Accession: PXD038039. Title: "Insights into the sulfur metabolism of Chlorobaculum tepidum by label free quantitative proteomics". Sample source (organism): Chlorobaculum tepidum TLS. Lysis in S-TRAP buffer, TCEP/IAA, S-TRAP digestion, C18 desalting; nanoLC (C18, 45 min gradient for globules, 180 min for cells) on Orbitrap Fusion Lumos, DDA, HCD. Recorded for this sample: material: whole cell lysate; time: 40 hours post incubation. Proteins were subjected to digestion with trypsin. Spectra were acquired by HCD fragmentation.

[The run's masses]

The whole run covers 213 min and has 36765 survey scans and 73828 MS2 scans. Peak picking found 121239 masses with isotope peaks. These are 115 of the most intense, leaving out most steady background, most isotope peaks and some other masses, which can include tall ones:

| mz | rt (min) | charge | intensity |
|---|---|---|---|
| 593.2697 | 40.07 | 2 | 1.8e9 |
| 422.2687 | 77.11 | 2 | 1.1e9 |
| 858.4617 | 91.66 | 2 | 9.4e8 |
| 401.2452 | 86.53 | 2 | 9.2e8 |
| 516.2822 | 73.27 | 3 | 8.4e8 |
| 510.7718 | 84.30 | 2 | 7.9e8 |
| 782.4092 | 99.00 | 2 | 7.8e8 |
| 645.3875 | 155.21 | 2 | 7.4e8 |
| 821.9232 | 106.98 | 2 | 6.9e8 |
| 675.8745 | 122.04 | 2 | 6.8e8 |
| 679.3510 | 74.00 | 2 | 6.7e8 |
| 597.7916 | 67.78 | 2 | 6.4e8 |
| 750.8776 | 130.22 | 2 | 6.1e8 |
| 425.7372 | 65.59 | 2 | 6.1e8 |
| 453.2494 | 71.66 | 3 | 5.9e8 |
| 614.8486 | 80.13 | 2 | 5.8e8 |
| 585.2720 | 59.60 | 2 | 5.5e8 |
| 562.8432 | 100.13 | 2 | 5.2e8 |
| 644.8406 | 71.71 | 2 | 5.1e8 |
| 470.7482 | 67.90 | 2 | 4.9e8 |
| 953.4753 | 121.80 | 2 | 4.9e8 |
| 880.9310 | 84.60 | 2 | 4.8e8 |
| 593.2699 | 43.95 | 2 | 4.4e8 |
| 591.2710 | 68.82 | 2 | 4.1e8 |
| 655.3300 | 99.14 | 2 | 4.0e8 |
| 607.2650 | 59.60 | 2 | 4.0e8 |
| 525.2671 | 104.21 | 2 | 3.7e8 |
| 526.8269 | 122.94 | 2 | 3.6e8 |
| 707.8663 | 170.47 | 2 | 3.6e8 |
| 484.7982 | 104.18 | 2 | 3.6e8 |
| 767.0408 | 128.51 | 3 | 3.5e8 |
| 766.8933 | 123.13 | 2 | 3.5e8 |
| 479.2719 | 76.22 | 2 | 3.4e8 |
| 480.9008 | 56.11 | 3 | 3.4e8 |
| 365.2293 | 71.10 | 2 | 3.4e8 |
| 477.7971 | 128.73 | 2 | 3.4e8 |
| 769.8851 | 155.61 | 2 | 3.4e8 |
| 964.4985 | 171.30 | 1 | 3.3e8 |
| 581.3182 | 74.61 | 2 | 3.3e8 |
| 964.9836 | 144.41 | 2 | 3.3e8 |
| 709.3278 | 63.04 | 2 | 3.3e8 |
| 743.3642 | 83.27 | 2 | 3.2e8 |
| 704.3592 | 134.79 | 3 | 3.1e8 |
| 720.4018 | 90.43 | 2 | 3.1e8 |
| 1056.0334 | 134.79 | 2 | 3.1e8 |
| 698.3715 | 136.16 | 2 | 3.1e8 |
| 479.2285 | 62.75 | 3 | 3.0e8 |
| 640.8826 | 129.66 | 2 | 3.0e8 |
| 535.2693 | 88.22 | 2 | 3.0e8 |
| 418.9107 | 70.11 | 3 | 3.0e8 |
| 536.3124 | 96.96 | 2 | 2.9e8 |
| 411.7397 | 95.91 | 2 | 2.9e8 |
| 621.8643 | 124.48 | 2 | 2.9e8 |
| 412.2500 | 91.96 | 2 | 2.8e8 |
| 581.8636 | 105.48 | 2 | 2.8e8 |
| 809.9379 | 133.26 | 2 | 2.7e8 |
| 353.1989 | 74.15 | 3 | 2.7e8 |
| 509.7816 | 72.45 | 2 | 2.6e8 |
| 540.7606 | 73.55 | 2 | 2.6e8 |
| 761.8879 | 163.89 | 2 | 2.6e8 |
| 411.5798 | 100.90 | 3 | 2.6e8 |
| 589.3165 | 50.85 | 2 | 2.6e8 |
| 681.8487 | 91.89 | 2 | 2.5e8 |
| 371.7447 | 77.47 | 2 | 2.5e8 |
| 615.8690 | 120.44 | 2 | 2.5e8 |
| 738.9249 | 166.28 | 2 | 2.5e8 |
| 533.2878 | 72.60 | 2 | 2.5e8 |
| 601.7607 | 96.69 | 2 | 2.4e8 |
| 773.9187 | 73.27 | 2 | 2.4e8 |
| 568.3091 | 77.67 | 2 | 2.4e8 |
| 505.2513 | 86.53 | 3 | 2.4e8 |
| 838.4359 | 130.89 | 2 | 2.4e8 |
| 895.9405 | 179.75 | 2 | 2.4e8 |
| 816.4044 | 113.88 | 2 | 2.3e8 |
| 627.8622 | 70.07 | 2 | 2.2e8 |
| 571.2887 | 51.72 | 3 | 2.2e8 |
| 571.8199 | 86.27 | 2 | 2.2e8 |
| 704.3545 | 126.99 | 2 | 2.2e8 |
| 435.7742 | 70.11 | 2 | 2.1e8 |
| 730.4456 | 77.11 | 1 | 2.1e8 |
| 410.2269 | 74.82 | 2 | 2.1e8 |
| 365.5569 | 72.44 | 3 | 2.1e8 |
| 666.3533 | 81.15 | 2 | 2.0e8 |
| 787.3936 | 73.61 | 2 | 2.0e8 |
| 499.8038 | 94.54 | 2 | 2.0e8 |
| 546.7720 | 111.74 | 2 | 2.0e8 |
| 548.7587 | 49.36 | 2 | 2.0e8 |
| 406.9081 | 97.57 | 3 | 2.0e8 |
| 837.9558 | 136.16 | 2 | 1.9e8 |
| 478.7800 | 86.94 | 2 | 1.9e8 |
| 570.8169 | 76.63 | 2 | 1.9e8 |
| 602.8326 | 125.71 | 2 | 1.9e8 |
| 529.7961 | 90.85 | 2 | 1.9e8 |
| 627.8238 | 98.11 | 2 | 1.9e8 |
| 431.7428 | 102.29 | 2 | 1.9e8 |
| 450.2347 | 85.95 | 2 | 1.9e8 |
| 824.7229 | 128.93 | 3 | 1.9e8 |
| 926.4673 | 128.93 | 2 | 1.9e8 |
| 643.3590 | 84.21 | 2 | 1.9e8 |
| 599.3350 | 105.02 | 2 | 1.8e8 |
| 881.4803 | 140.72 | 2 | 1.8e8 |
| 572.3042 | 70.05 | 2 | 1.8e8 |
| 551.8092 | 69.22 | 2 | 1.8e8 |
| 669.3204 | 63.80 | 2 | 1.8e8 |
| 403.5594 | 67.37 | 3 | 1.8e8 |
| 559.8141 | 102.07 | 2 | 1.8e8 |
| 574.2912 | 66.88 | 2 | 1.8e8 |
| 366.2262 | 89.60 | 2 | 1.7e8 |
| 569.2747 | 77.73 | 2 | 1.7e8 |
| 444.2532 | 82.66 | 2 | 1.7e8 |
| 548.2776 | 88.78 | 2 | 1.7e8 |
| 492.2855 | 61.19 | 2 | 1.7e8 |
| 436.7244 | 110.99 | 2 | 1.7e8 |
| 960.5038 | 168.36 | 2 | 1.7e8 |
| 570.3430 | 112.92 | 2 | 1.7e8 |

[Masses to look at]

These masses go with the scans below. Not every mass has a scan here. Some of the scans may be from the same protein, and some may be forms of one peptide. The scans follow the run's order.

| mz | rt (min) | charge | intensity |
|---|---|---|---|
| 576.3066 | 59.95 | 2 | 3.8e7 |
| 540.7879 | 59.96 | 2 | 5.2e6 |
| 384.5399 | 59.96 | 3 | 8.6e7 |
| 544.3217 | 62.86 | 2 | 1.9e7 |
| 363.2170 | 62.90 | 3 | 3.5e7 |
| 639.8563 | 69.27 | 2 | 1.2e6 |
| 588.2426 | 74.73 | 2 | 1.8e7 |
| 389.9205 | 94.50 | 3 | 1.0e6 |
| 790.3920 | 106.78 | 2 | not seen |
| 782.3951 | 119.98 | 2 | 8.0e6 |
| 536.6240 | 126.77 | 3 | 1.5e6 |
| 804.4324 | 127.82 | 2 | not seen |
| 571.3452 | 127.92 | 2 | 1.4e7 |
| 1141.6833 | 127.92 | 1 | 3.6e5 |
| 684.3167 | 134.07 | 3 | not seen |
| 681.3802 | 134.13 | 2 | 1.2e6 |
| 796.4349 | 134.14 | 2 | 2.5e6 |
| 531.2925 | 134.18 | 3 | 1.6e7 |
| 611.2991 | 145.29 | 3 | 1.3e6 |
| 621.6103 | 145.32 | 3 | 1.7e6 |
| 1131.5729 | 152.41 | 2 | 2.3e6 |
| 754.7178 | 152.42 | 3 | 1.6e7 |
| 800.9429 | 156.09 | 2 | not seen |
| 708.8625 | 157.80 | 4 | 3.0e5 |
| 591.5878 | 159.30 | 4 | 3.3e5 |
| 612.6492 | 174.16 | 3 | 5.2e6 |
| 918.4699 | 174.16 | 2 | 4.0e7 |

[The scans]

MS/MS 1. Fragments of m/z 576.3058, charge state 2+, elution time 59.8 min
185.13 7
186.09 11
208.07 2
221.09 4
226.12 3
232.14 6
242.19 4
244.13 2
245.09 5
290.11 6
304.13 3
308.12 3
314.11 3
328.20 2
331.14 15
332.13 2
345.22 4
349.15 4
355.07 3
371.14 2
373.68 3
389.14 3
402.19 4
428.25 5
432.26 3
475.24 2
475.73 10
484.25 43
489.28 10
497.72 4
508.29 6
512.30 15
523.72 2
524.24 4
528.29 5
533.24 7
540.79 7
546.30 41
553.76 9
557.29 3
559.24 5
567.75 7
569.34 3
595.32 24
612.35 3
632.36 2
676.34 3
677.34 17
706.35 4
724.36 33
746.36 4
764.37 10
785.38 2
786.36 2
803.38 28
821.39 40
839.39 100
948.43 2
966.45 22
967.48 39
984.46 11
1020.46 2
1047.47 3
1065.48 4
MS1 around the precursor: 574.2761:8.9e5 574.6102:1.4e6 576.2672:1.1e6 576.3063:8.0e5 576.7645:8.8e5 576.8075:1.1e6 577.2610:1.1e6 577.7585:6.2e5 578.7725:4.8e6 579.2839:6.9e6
Top hit: ALKDESYLGR (0.99)
Source protein: NmrA-like domain-containing protein (CT1084, Q8KDG6)
Assignments: 185.13 [b2], 232.14 [y2], 242.19 [internal LK], 244.13 [internal KD], 328.20 [y3-NH3], 345.22 [y3], 428.25 [b4], 475.24 [y8-H2O++], 475.73 [y8-NH3++], 484.25 [y8++], 508.29 [y4], 540.79 [y9++], 557.29 [b5], 595.32 [y5], 706.35 [y6-H2O], 724.36 [y6], 839.39 [y7], 967.48 [y8]

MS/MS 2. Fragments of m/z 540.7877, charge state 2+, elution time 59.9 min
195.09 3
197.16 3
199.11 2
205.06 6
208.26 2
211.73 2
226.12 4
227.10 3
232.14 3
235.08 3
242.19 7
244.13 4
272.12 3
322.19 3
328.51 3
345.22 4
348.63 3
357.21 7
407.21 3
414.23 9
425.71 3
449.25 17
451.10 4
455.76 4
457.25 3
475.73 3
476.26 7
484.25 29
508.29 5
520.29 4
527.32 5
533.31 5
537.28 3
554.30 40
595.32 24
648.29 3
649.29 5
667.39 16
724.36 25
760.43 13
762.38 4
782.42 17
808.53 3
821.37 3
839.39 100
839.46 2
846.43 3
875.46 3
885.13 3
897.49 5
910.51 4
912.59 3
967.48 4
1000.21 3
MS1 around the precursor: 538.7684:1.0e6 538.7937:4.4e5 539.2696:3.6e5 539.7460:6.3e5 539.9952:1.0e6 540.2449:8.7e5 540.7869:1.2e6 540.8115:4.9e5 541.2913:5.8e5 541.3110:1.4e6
Against scan 1, this peptide measures about 71.04 Da lighter. The two peak together, so the shorter may have broken off the longer in the ion source. Recurring here: scan 1's y2, y3, y4, y5, y6, y7, y8 and y8++. Moved by the same mass: that scan's b4 to 357.21 (b3 here).
Top hit: LKDESYLGR (0.99)
Source protein: NmrA-like domain-containing protein (CT1084, Q8KDG6)
Assignments: 232.14 [y2], 242.19 [b2], 244.13 [internal KD], 345.22 [y3], 357.21 [b3], 475.73 [y8-NH3++], 484.25 [y8++], 508.29 [y4], 595.32 [y5], 724.36 [y6], 821.37 [y7-H2O], 839.39 [y7], 967.48 [y8]

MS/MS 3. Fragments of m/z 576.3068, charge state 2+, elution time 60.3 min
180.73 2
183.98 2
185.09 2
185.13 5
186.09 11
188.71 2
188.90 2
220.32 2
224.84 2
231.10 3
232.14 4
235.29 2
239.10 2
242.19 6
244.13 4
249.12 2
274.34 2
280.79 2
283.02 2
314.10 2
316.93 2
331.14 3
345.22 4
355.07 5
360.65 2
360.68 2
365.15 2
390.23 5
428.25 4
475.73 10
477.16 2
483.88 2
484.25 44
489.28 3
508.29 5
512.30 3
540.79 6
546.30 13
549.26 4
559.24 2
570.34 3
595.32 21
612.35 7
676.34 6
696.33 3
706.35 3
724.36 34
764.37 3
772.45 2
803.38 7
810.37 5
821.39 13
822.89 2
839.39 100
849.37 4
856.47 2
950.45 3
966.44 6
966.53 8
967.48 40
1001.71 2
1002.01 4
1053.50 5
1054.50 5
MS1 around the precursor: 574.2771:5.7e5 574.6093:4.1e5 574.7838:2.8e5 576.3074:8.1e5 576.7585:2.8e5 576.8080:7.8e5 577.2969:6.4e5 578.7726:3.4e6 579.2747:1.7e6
Same precursor as scan 1. Recurring here: that scan's y3, y4, y5, y6, y7, y8, y8++ and y9++.
Top hit: ALKDESYLGR (0.99)
Source protein: NmrA-like domain-containing protein (CT1084, Q8KDG6)
Assignments: 185.13 [b2], 232.14 [y2], 242.19 [internal LK], 244.13 [internal KD], 345.22 [y3], 428.25 [b4], 475.73 [y8-NH3++], 484.25 [y8++], 508.29 [y4], 540.79 [y9++], 595.32 [y5], 706.35 [y6-H2O], 724.36 [y6], 839.39 [y7], 950.45 [y8-NH3], 967.48 [y8]

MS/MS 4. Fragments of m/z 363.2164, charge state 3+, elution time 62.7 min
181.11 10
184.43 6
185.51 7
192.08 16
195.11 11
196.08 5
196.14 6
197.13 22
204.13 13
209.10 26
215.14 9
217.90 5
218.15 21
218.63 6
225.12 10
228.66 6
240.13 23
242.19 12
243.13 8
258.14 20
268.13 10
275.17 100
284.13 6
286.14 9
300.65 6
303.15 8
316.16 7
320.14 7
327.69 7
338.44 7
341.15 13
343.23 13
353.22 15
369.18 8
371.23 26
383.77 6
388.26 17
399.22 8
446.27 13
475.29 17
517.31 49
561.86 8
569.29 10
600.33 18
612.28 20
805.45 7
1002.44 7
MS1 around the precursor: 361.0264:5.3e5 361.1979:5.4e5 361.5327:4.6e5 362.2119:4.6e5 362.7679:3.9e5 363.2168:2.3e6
Top hit: IKEIESIGAK (0.99)
Source protein: NmrA-like domain-containing protein (CT1084, Q8KDG6)
Assignments: 218.15 [y2], 242.19 [b2], 258.14 [y3-NH3], 275.17 [y3], 343.23 [a3], 353.22 [b3-H2O], 371.23 [b3], 388.26 [y4], 475.29 [y5]

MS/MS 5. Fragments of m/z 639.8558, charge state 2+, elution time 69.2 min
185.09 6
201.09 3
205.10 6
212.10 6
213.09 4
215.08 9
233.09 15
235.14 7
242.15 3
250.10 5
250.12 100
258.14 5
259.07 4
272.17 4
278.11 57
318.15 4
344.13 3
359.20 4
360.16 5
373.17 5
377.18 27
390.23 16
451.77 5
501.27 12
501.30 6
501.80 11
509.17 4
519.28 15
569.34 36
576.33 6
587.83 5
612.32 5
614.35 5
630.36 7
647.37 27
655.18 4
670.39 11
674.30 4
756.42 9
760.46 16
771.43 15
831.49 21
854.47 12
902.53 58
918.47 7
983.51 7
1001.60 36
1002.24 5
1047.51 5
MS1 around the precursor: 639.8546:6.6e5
Top hit: NYVAAIKESGVK (0.99)
Source protein: NmrA-like domain-containing protein (CT1084, Q8KDG6)
Assignments: 242.15 [internal VAA], 250.12 [a2], 258.14 [internal KE], 278.11 [b2], 360.16 [b3-NH3], 373.17 [internal ESGV], 377.18 [b3], 390.23 [y4], 451.77 [y9++], 501.27 [y5-H2O], 501.30 [y10++], 519.28 [y5], 647.37 [y6], 760.46 [y7], 831.49 [y8], 902.53 [y9], 1001.60 [y10]
Likely co-fragmented peptide: MTEM[Oxidation]TTPLSPR, 2+, precursor 640.31. Ions: 272.17 [y2], 359.20 [y3], 509.17 [b4], 569.34 [y5], 670.39 [y6], 771.43 [y7], 918.47 [y8], 1047.51 [y9]

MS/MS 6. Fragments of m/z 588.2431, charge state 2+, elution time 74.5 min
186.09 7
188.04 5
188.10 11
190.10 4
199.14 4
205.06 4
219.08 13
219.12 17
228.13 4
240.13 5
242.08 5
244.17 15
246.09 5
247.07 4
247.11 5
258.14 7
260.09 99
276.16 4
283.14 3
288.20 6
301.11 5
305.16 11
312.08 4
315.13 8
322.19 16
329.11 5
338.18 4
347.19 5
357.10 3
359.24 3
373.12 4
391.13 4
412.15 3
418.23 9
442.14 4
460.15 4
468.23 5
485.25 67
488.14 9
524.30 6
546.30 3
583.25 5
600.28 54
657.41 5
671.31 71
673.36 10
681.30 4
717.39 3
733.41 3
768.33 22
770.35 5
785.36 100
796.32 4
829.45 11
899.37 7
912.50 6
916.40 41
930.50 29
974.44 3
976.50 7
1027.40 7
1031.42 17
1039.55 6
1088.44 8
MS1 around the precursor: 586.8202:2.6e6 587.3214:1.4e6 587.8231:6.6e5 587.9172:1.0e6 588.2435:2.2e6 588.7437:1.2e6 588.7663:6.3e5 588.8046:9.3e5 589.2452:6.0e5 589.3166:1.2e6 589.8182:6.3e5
Top hit: SGDMNADYFR (0.99)
Source protein: NmrA-like domain-containing protein (CT1084, Q8KDG6)
Assignments: 186.09 [internal NA], 219.08 [internal DM-CO], 242.08 [b3-H2O], 246.09 [internal MN], 247.07 [internal DM], 260.09 [b3], 301.11 [internal NAD], 305.16 [y2-NH3], 322.19 [y2], 373.12 [b4-H2O], 391.13 [b4], 468.23 [y3-NH3], 485.25 [y3], 488.14 [b5-NH3], 583.25 [y4-NH3], 600.28 [y4], 671.31 [y5], 768.33 [y6-NH3], 785.36 [y6], 899.37 [y7-NH3], 916.40 [y7], 1031.42 [y8], 1088.44 [y9]
Likely co-fragmented peptide: M[Oxidation]VTGDNLAIAR, 2+, precursor 588.80. Ions: 247.11 [b2], 359.24 [y3], 657.41 [y6], 829.45 [y8], 930.50 [y9]

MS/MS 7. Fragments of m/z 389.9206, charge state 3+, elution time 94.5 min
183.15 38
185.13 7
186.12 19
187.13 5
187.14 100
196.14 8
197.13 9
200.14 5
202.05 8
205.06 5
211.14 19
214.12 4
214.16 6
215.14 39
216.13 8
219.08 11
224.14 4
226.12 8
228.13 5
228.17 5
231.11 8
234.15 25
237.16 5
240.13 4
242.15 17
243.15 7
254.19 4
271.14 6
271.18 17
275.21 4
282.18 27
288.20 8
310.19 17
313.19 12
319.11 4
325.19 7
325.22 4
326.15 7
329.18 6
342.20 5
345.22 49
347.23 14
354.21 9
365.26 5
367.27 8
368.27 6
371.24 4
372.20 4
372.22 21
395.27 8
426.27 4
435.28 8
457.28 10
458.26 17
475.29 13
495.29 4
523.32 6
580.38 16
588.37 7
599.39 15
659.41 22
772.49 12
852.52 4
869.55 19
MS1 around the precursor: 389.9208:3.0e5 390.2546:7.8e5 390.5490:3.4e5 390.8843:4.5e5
Top hit: IGKPLAIQLSK (0.99)
Source protein: NmrA-like domain-containing protein (CT1084, Q8KDG6)
Assignments: 216.13 [y2-H2O], 234.15 [y2], 282.18 [b3-NH3], 313.19 [internal AIQ], 329.18 [internal QLS], 347.23 [y3], 395.27 [internal PLAI], 426.27 [y8-H2O++], 435.28 [y8++], 457.28 [y4-H2O], 458.26 [y4-NH3], 475.29 [y4], 523.32 [internal PLAIQ], 580.38 [b6], 588.37 [y5], 659.41 [y6], 772.49 [y7], 852.52 [y8-NH3], 869.55 [y8]

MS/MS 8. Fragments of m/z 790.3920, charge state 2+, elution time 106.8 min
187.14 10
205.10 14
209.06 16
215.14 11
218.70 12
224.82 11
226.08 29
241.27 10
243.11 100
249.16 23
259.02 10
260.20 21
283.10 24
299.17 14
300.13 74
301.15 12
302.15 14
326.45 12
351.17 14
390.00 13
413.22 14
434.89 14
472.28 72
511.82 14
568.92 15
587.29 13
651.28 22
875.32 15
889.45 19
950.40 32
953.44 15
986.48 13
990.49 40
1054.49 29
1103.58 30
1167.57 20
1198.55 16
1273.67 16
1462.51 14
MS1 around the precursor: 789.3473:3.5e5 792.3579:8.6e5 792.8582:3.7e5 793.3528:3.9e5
Top hit: NQGIITGNYM[Oxidation]PDLK (0.99)
Source protein: NmrA-like domain-containing protein (CT1084, Q8KDG6)
Assignments: 187.14 [internal IT-CO], 215.14 [internal IT], 226.08 [b2-NH3], 243.11 [b2], 260.20 [y2], 283.10 [b3-NH3], 299.17 [internal QGI], 300.13 [b3], 413.22 [b4], 472.28 [y4], 889.45 [y8-CH4SO], 953.44 [y8], 990.49 [y9-CH4SO], 1054.49 [y9], 1103.58 [y10-CH4SO], 1167.57 [y10], 1273.67 [y12-CH4SO]

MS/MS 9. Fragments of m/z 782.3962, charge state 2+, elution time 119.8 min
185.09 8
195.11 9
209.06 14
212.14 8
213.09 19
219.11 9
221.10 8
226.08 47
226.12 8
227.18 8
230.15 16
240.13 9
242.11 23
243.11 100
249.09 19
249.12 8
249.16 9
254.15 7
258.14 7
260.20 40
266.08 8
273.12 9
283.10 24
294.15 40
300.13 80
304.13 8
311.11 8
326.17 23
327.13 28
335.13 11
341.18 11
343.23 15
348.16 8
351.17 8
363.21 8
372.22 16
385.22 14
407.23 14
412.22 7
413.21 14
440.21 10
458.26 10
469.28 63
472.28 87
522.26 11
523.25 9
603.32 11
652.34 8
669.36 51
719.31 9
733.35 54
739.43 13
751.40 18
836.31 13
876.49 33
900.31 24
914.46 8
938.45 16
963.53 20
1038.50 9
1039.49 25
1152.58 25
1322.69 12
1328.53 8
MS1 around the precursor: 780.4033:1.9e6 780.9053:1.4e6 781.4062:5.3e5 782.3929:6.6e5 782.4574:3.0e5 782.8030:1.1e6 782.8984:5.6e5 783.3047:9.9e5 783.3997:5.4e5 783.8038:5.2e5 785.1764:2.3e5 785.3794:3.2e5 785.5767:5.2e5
Relative to scan 8, this peptide measures about 15.99 Da lighter. Shared peaks include that scan's b2, b3, b4, y2 and y4. Moved by the same mass: that scan's y9 to 1038.50.
Top hit: NQGIITGNYMPDLK (0.99)
Source protein: NmrA-like domain-containing protein (CT1084, Q8KDG6)
Assignments: 226.08 [b2-NH3], 243.11 [b2], 260.20 [y2], 273.12 [internal TGN], 283.10 [b3-NH3], 300.13 [b3], 326.17 [internal PDL], 335.13 [internal GNY], 385.22 [a4], 413.21 [b4], 472.28 [y4], 603.32 [y5], 652.34 [y12-H2O++], 1038.50 [y9]

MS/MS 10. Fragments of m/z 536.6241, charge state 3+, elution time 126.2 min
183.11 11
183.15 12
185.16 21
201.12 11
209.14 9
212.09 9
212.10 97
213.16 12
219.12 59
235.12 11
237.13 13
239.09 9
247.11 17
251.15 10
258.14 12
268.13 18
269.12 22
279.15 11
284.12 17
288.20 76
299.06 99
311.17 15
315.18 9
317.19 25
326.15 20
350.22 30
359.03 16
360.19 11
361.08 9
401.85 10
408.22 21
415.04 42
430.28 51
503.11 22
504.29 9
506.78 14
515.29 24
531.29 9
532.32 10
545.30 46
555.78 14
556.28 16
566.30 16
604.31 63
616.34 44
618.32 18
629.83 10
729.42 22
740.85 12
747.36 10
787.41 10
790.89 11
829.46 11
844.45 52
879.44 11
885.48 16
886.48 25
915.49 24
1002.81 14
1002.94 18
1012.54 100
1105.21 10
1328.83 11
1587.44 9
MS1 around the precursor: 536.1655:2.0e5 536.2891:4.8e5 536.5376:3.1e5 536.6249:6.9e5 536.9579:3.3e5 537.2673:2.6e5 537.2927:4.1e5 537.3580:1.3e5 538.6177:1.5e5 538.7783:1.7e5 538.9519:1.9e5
Top hit: M[Oxidation]VLVHPADIADIAAR (0.99)
Source protein: NmrA-like domain-containing protein (CT1084, Q8KDG6)
Assignments: 183.11 [b2-CH4SO], 219.12 [a2], 247.11 [b2], 284.12 [internal PAD], 317.19 [y3], 350.22 [internal LVH], 360.19 [b3], 430.28 [y4], 506.78 [y10++], 515.29 [p-CH4SO+++], 532.32 [b5-CH4SO], 545.30 [y5], 566.30 [y11-H2O++], 616.34 [y6], 729.42 [y7], 844.45 [y8], 879.44 [b8], 915.49 [y9], 1012.54 [y10]

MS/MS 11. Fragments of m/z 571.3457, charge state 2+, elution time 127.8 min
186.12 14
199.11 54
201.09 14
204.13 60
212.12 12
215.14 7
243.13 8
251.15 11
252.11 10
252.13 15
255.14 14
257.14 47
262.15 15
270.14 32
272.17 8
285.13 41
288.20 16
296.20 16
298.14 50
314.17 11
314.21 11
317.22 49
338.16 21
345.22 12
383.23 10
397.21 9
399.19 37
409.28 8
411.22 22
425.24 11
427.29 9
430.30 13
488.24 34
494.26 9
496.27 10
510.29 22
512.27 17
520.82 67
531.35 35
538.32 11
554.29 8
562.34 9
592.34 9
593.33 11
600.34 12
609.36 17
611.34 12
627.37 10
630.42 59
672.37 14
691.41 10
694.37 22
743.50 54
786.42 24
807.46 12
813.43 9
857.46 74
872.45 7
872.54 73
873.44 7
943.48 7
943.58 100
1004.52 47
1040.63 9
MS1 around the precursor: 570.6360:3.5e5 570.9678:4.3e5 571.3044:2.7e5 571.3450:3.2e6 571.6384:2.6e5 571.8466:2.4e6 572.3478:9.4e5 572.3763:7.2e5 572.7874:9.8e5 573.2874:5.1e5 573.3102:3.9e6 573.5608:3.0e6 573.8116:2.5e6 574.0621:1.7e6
Top hit: TPAEIVTILGK (0.99)
Source protein: NmrA-like domain-containing protein (CT1084, Q8KDG6)
Assignments: 186.12 [y2-H2O], 199.11 [b2], 201.09 [internal AE], 204.13 [y2], 215.14 [internal TI], 243.13 [internal EI], 252.13 [b3-H2O], 270.14 [b3], 296.20 [internal IVT-H2O], 298.14 [internal PAE], 314.17 [internal AEI], 314.21 [internal IVT], 317.22 [y3], 399.19 [b4], 411.22 [internal PAEI], 427.29 [internal IVTI], 430.30 [y4], 494.26 [b5-H2O], 510.29 [internal PAEIV], 512.27 [b5], 520.82 [y10++], 531.35 [y5], 562.34 [p-H2O++], 593.33 [b6-H2O], 611.34 [b6], 630.42 [y6], 694.37 [b7-H2O], 743.50 [y7], 807.46 [b8-H2O], 872.54 [y8], 943.58 [y9], 1040.63 [y10]
Likely co-fragmented peptide: LHILDVM[Oxidation]AEAIPESR, 3+, precursor 570.63. Ions: 251.15 [b2], 262.15 [y2], 488.24 [y4], 592.34 [b5], 672.37 [y6], 691.41 [b6]

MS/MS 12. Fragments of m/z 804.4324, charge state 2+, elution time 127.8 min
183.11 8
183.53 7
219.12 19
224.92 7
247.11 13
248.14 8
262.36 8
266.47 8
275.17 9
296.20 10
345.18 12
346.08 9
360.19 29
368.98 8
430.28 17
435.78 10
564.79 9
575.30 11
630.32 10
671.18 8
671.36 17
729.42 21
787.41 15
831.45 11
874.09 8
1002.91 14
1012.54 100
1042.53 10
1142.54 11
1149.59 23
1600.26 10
Same neutral mass as scan 10, in a different charge state, but 2 min later. Recurring here: scan 10's b2, b3, y4, y7 and y10.
Top hit: M[Oxidation]VLVHPADIADIAAR (0.90)
Source protein: NmrA-like domain-containing protein (CT1084, Q8KDG6)
Assignments: 183.11 [b2-CH4SO], 219.12 [a2], 247.11 [b2], 296.20 [b3-CH4SO], 360.19 [b3], 430.28 [y4], 575.30 [y11++], 729.42 [y7], 1012.54 [y10], 1149.59 [y11]

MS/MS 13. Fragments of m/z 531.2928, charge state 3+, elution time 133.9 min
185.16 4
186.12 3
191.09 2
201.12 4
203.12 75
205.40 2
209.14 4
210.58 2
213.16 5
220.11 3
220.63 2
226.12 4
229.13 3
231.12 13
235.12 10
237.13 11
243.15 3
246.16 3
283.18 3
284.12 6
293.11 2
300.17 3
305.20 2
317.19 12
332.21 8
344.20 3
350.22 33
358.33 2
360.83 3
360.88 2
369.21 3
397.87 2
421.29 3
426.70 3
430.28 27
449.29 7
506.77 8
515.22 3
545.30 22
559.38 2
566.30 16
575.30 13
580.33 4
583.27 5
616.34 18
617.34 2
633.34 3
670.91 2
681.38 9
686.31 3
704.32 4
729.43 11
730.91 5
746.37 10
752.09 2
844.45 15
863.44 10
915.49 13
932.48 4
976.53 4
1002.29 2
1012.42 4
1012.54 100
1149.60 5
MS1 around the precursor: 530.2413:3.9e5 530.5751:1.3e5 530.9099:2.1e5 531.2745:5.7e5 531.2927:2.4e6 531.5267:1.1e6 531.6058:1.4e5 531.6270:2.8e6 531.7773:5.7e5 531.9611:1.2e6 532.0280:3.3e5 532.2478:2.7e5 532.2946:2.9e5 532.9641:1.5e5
Against scan 12, the neutral mass is about 15.99 Da lighter. Recurring here: scan 12's y4, y7, y10, y11 and y11++. Shifted by that mass: scan 12's b2 to 231.12, b3 to 344.20.
Top hit: MVLVHPADIADIAAR (0.99)
Source protein: NmrA-like domain-containing protein (CT1084, Q8KDG6)
Assignments: 185.16 [internal VL-CO], 203.12 [a2], 209.14 [internal VH-CO], 213.16 [internal VL], 229.13 [y2-NH3], 231.12 [b2], 235.12 [internal HP], 237.13 [internal VH], 246.16 [y2], 284.12 [internal PAD], 300.17 [y3-NH3], 317.19 [y3], 344.20 [b3], 350.22 [internal LVH], 430.28 [y4], 449.29 [internal VLVH], 506.77 [y10++], 545.30 [y5], 566.30 [y11-H2O++], 575.30 [y11++], 580.33 [b5], 583.27 [internal PADIAD], 616.34 [y6], 681.38 [y13++], 729.43 [y7], 730.91 [y14++], 844.45 [y8], 863.44 [b8], 915.49 [y9], 976.53 [b9], 1012.54 [y10], 1149.60 [y11]

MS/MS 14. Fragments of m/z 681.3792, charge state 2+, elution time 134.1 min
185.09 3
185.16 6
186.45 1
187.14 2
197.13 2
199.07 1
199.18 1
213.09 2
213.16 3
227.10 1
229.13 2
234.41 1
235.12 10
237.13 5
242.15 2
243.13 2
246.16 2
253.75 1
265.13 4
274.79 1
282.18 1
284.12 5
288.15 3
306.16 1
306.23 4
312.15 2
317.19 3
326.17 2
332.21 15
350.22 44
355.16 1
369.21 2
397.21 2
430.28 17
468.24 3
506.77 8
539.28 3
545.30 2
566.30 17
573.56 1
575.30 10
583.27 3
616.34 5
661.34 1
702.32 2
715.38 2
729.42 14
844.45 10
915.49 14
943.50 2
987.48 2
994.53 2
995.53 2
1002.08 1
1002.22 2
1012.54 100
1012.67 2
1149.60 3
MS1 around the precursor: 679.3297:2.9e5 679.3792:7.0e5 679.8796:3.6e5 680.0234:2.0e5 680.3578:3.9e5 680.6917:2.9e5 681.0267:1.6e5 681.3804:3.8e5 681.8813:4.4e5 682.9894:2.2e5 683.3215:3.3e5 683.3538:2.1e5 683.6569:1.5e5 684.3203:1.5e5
Compared with scan 13, this peptide measures about 230.11 Da lighter. The peaks in common include that scan's y6, y7, y8, y9, y10, y10++, y11 and y11++. Moved by the same mass: that scan's b5 to 350.22 (b3 here).
Top hit: LVHPADIADIAAR (0.99)
Source protein: NmrA-like domain-containing protein (CT1084, Q8KDG6)
Assignments: 185.16 [a2], 213.16 [b2], 229.13 [y2-NH3], 235.12 [internal HP], 237.13 [internal VH], 246.16 [y2], 284.12 [internal PAD], 306.16 [internal HPA], 317.19 [y3], 332.21 [b3-H2O], 350.22 [b3], 397.21 [internal PADI], 430.28 [y4], 468.24 [internal PADIA], 506.77 [y10++], 545.30 [y5], 566.30 [y11-H2O++], 575.30 [y11++], 583.27 [internal PADIAD], 616.34 [y6], 729.42 [y7], 844.45 [y8], 915.49 [y9], 994.53 [y10-H2O], 995.53 [y10-H2O isotope], 1012.54 [y10], 1149.60 [y11]

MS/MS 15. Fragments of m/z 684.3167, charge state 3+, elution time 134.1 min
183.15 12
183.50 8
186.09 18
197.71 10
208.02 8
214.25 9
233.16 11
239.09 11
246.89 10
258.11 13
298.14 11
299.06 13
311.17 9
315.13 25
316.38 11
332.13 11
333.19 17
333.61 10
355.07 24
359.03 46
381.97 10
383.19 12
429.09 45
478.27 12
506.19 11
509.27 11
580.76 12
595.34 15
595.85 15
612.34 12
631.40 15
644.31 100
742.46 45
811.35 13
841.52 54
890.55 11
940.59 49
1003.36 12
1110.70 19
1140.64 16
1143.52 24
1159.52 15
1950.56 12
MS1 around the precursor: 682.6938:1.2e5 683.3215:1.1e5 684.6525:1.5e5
Top hit: GADAVFTMVPPNM[Oxidation]NAADWK (0.40); else GADAVFTM[Oxidation]VPPNMNAADWK (0.15); else something else (0.45)
Source protein: NmrA-like domain-containing protein (CT1084, Q8KDG6), if the peptide is right
Assignments (top candidate): 315.13 [b4], 333.19 [y2], 644.31 [b7-H2O], 1159.52 [y10]

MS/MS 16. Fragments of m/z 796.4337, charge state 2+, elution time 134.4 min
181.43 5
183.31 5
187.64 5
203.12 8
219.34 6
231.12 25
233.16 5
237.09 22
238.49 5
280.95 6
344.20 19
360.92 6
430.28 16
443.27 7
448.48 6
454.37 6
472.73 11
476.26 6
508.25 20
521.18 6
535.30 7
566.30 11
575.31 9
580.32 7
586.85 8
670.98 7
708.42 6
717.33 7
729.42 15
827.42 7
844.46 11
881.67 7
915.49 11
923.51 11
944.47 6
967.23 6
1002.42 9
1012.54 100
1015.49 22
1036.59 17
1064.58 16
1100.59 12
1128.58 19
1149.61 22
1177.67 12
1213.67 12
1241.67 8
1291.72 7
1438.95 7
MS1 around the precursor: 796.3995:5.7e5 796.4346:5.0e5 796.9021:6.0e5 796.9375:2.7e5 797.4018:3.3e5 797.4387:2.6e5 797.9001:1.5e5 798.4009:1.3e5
Same neutral mass as scan 13, at another charge. The peaks in common include scan 13's b5, y4, y7, y8, y9, y10, y11 and y11++.
Top hit: MVLVHPADIADIAAR (0.99)
Source protein: NmrA-like domain-containing protein (CT1084, Q8KDG6)
Assignments: 203.12 [a2], 231.12 [b2], 344.20 [b3], 430.28 [y4], 443.27 [b4], 566.30 [y11-H2O++], 575.31 [y11++], 580.32 [b5], 729.42 [y7], 827.42 [y8-NH3], 844.46 [y8], 915.49 [y9], 1012.54 [y10], 1149.61 [y11]
Likely co-fragmented peptide: AM[Oxidation]RPSGTLNAIINAM[Oxidation], 2+, precursor 796.40. Ions: 237.09 [y2], 717.33 [b7], 1015.49 [b10], 1128.58 [b11], 1241.67 [b12]

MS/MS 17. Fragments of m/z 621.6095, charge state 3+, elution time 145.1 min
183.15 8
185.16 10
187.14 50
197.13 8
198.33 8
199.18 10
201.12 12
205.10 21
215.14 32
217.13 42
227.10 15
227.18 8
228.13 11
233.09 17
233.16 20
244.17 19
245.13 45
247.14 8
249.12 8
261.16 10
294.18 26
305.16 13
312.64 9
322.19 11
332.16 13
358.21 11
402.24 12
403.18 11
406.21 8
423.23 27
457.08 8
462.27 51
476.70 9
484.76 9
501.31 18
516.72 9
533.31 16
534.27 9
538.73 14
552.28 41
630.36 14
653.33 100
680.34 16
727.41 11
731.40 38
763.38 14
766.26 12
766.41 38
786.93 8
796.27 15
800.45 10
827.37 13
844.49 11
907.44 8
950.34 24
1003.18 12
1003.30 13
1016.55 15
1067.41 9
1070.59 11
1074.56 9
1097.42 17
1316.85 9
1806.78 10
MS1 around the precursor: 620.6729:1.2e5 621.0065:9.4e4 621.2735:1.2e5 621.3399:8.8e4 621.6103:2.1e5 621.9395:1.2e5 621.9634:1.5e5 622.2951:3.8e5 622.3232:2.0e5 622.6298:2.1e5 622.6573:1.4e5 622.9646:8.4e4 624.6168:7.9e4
Top hit: AAIGSVEDPGFLTETFR + an iron(III) ion in place of three protons (+52.911 Da) (site open) (0.40); else something else (0.60)
Source protein: NmrA-like domain-containing protein (CT1084, Q8KDG6), if the peptide is right
Assignments: 305.16 [y2-NH3], 322.19 [y2], 406.21 [y3-NH3], 423.23 [y3], 552.28 [y4], 653.33 [y5], 766.41 [y6], 796.27 [b8], 950.34 [b10], 1097.42 [b11]

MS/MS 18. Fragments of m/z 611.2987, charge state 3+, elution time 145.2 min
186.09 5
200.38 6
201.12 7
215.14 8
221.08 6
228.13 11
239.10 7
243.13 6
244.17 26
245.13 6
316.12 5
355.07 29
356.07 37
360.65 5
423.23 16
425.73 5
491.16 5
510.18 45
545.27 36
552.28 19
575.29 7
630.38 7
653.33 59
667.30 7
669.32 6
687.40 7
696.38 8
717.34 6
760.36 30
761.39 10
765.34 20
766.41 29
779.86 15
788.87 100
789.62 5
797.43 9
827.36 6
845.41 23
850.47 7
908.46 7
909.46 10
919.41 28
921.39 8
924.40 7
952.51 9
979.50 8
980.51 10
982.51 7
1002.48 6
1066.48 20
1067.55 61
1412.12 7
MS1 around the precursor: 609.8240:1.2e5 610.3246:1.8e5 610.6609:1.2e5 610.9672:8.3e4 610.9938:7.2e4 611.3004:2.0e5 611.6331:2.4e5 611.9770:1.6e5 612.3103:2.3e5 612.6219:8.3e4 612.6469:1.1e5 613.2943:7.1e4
Top hit: AAIGSVEDPGFLTETFR, carrying a sodium ion in place of a proton (+21.982 Da) at an undetermined site (0.90)
Source protein: NmrA-like domain-containing protein (CT1084, Q8KDG6)
Assignments: 215.14 [internal LT], 423.23 [y3], 552.28 [y4], 653.33 [y5], 667.30 [y11++], 760.36 [y13++], 765.34 [b8], 766.41 [y6], 779.86 [y14-H2O++], 788.87 [y14++], 845.41 [y15++], 919.41 [b10], 1066.48 [b11], 1067.55 [y9]

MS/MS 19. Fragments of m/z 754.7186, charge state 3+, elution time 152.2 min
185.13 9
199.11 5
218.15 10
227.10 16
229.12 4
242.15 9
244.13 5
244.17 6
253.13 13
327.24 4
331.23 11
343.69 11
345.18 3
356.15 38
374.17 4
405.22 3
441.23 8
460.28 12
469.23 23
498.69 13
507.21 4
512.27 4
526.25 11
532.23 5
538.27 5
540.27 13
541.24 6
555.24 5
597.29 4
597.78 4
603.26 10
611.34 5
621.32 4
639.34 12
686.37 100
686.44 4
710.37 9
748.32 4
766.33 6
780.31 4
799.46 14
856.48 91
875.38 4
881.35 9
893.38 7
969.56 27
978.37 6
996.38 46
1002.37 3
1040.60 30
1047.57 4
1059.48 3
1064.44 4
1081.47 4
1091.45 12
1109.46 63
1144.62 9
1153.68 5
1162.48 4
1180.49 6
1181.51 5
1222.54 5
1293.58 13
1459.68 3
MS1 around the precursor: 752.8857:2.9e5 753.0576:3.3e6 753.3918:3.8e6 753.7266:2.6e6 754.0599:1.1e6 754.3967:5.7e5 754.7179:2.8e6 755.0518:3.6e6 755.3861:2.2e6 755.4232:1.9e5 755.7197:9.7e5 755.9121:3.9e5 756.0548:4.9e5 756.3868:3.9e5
Top hit: TDKEEYDDLIAIGLPEEIAK (0.99)
Source protein: NmrA-like domain-containing protein (CT1084, Q8KDG6)
Assignments: 185.13 [internal IA], 199.11 [internal PE-CO], 218.15 [y2], 227.10 [internal PE], 229.12 [internal DL], 242.15 [internal AIG], 244.13 [internal DK], 331.23 [y3], 343.69 [y6++], 345.18 [b3], 356.15 [internal PEE], 460.28 [y4], 469.23 [internal LPEE], 498.69 [b8++], 507.21 [internal YDDL], 540.27 [internal PEEIA], 555.24 [b9++], 603.26 [b5], 686.37 [y6], 748.32 [b6-H2O], 766.33 [b6], 799.46 [y7], 856.48 [y8], 881.35 [b7], 969.56 [y9], 978.37 [b8-H2O], 996.38 [b8], 1040.60 [y10], 1081.47 [a9], 1091.45 [b9-H2O], 1109.46 [b9], 1153.68 [y11], 1222.54 [b10], 1293.58 [b11]

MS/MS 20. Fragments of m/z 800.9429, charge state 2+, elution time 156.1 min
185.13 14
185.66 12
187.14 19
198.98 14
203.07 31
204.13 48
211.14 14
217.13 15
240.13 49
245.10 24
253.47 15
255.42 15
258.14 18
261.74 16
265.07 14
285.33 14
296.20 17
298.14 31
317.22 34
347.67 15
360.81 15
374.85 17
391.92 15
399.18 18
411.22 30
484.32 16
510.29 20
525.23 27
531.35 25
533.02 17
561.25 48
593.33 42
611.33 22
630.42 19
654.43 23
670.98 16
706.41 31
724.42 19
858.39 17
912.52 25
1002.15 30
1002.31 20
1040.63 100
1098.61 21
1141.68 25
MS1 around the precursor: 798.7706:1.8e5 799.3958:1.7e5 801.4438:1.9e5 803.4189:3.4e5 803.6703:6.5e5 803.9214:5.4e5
Relative to scan 11, the neutral mass is about 459.19 Da heavier. Recurring here: that scan's y2, y3, y5, y6 and y10. Moved by the same mass: that scan's b4 to 858.39 (b8 here).
Top hit: SDEKTPAEIVTILGK (0.99)
Source protein: NmrA-like domain-containing protein (CT1084, Q8KDG6)
Assignments: 203.07 [b2], 204.13 [y2], 298.14 [internal PAE], 317.22 [y3], 411.22 [internal PAEI], 510.29 [internal PAEIV], 531.35 [y5], 561.25 [b5], 630.42 [y6], 858.39 [b8], 1040.63 [y10], 1141.68 [y11]

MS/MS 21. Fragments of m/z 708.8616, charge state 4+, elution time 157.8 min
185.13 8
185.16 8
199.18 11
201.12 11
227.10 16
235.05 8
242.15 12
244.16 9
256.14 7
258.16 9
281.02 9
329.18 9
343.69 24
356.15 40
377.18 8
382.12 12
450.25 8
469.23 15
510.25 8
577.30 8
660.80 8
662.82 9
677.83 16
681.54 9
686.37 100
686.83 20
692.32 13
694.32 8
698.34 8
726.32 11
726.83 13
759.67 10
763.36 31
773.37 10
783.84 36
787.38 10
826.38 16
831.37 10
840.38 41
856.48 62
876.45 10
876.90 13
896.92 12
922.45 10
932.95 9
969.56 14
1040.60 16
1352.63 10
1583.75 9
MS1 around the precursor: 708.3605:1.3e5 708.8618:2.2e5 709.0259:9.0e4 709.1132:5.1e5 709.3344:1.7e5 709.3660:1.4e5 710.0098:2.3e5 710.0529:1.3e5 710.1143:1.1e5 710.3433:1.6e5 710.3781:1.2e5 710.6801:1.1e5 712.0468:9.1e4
Compared with scan 19, the neutral mass is about 570.28 Da heavier. Shared peaks include scan 19's y6, y6++, y8, y9 and y10. Shifted by that mass, divided by the ion's charge: that scan's b8++ to 783.84 (b12++ here), b9++ to 840.38 (b13++ here).
Top hit: WVERTDKEEYDDLIAIGLPEEIAK (0.90)
Source protein: NmrA-like domain-containing protein (CT1084, Q8KDG6)
Assignments: 185.13 [internal IA], 201.12 [y2-NH3], 227.10 [internal PE], 242.15 [internal AIG], 258.16 [a2], 343.69 [y6++], 356.15 [internal PEE], 469.23 [internal LPEE], 686.37 [y6], 726.32 [b11++], 726.83 [b11++ isotope], 783.84 [b12++], 787.38 [b6], 831.37 [b13-H2O++], 840.38 [b13++], 856.48 [y8], 896.92 [b14++], 969.56 [y9], 1040.60 [y10]

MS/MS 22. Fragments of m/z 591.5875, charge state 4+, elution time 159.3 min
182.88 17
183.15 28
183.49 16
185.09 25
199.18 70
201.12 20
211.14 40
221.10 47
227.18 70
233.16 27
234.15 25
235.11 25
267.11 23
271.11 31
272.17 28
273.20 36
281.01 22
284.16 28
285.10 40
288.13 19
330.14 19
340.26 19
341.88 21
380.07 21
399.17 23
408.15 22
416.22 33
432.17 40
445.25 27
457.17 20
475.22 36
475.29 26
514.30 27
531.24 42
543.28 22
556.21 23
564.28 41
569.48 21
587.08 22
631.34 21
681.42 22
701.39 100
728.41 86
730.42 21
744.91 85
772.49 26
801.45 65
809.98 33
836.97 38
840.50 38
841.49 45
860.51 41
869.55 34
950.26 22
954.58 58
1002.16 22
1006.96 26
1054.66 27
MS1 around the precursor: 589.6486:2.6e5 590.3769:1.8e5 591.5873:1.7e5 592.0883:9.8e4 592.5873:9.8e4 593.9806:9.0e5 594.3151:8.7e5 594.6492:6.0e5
Compared with scan 7, the neutral mass is about 1195.58 Da heavier. Shared peaks include that scan's y2, y4, y7 and y8.
Top hit: M[Oxidation]HFVITGSLGHIGKPLAIQLSK (0.99)
Source protein: NmrA-like domain-containing protein (CT1084, Q8KDG6)
Assignments: 221.10 [b2-CH4SO], 234.15 [y2], 285.10 [b2], 432.17 [b3], 475.29 [y4], 531.24 [b4], 587.08 [p-H2O++++], 681.42 [y13++], 772.49 [y7], 809.98 [y16++], 860.51 [y17++], 869.55 [y8], 1054.66 [y10]

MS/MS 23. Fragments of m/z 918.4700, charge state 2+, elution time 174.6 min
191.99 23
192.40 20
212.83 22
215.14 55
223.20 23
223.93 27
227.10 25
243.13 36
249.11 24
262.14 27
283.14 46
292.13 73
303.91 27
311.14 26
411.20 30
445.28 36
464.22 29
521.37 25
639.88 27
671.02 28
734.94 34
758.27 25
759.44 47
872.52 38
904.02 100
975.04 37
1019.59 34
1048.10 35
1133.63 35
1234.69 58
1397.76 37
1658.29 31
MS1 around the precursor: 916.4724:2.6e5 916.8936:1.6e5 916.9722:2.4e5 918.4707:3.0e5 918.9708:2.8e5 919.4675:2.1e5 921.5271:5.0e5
Top hit: AGYFYTNFLNSIGQIK (0.99)
Source protein: NmrA-like domain-containing protein (CT1084, Q8KDG6)
Assignments: 292.13 [b3], 445.28 [y4], 759.44 [y7], 872.52 [y8], 1019.59 [y9], 1133.63 [y10], 1234.69 [y11], 1397.76 [y12]

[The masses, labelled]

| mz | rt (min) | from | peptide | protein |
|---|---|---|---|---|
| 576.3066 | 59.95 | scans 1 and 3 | ALKDESYLGR | NmrA-like domain-containing protein (Q8KDG6) |
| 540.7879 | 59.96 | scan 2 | LKDESYLGR | NmrA-like domain-containing protein (Q8KDG6) |
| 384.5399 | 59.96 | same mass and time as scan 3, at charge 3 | ALKDESYLGR | NmrA-like domain-containing protein (Q8KDG6) |
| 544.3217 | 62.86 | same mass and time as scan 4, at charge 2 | IKEIESIGAK | NmrA-like domain-containing protein (Q8KDG6) |
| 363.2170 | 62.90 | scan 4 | IKEIESIGAK | NmrA-like domain-containing protein (Q8KDG6) |
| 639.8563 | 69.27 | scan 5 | NYVAAIKESGVK | NmrA-like domain-containing protein (Q8KDG6) |
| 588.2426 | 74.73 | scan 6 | SGDMNADYFR | NmrA-like domain-containing protein (Q8KDG6) |
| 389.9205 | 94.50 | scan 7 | IGKPLAIQLSK | NmrA-like domain-containing protein (Q8KDG6) |
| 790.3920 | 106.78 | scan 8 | NQGIITGNYM[Oxidation]PDLK | NmrA-like domain-containing protein (Q8KDG6) |
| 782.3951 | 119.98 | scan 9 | NQGIITGNYMPDLK | NmrA-like domain-containing protein (Q8KDG6) |
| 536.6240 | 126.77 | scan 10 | M[Oxidation]VLVHPADIADIAAR | NmrA-like domain-containing protein (Q8KDG6) |
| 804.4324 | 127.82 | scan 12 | M[Oxidation]VLVHPADIADIAAR | NmrA-like domain-containing protein (Q8KDG6) |
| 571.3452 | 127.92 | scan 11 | TPAEIVTILGK | NmrA-like domain-containing protein (Q8KDG6) |
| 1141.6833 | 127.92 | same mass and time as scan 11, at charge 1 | TPAEIVTILGK | NmrA-like domain-containing protein (Q8KDG6) |
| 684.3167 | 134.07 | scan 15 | GADAVFTMVPPNM[Oxidation]NAADWK (only a guess) | NmrA-like domain-containing protein (Q8KDG6), if the peptide is right |
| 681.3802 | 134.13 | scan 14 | LVHPADIADIAAR | NmrA-like domain-containing protein (Q8KDG6) |
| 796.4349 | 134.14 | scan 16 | MVLVHPADIADIAAR | NmrA-like domain-containing protein (Q8KDG6) |
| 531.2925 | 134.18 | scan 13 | MVLVHPADIADIAAR | NmrA-like domain-containing protein (Q8KDG6) |
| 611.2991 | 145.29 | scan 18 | AAIGSVEDPGFLTETFR and a sodium ion in place of a proton (+21.982 Da), position not fixed by the fragments | NmrA-like domain-containing protein (Q8KDG6) |
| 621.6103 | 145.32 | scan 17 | AAIGSVEDPGFLTETFR + an iron(III) ion in place of three protons (+52.911 Da) (site open) (only a guess) | NmrA-like domain-containing protein (Q8KDG6), if the peptide is right |
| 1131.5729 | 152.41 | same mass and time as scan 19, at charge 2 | TDKEEYDDLIAIGLPEEIAK | NmrA-like domain-containing protein (Q8KDG6) |
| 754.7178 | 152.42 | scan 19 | TDKEEYDDLIAIGLPEEIAK | NmrA-like domain-containing protein (Q8KDG6) |
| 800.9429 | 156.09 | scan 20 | SDEKTPAEIVTILGK | NmrA-like domain-containing protein (Q8KDG6) |
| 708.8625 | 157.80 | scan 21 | WVERTDKEEYDDLIAIGLPEEIAK | NmrA-like domain-containing protein (Q8KDG6) |
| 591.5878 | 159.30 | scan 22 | M[Oxidation]HFVITGSLGHIGKPLAIQLSK | NmrA-like domain-containing protein (Q8KDG6) |
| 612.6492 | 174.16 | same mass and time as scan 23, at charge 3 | AGYFYTNFLNSIGQIK | NmrA-like domain-containing protein (Q8KDG6) |
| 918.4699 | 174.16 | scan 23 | AGYFYTNFLNSIGQIK | NmrA-like domain-containing protein (Q8KDG6) |

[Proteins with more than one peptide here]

- Scans 1, 2, 3, 4, 5, 6, 7, 8, 9, 10, 11, 12, 13, 14, 16, 18, 19, 20, 21, 22 and 23: 16 peptides of NmrA-like domain-containing protein (CT1084, Q8KDG6). These scans cover residues 1-22, 37-63, 91-102, 144-198, 205-219, 228-251 and 262-271 of its 295 residues. Scans 15 and 17 may belong here too.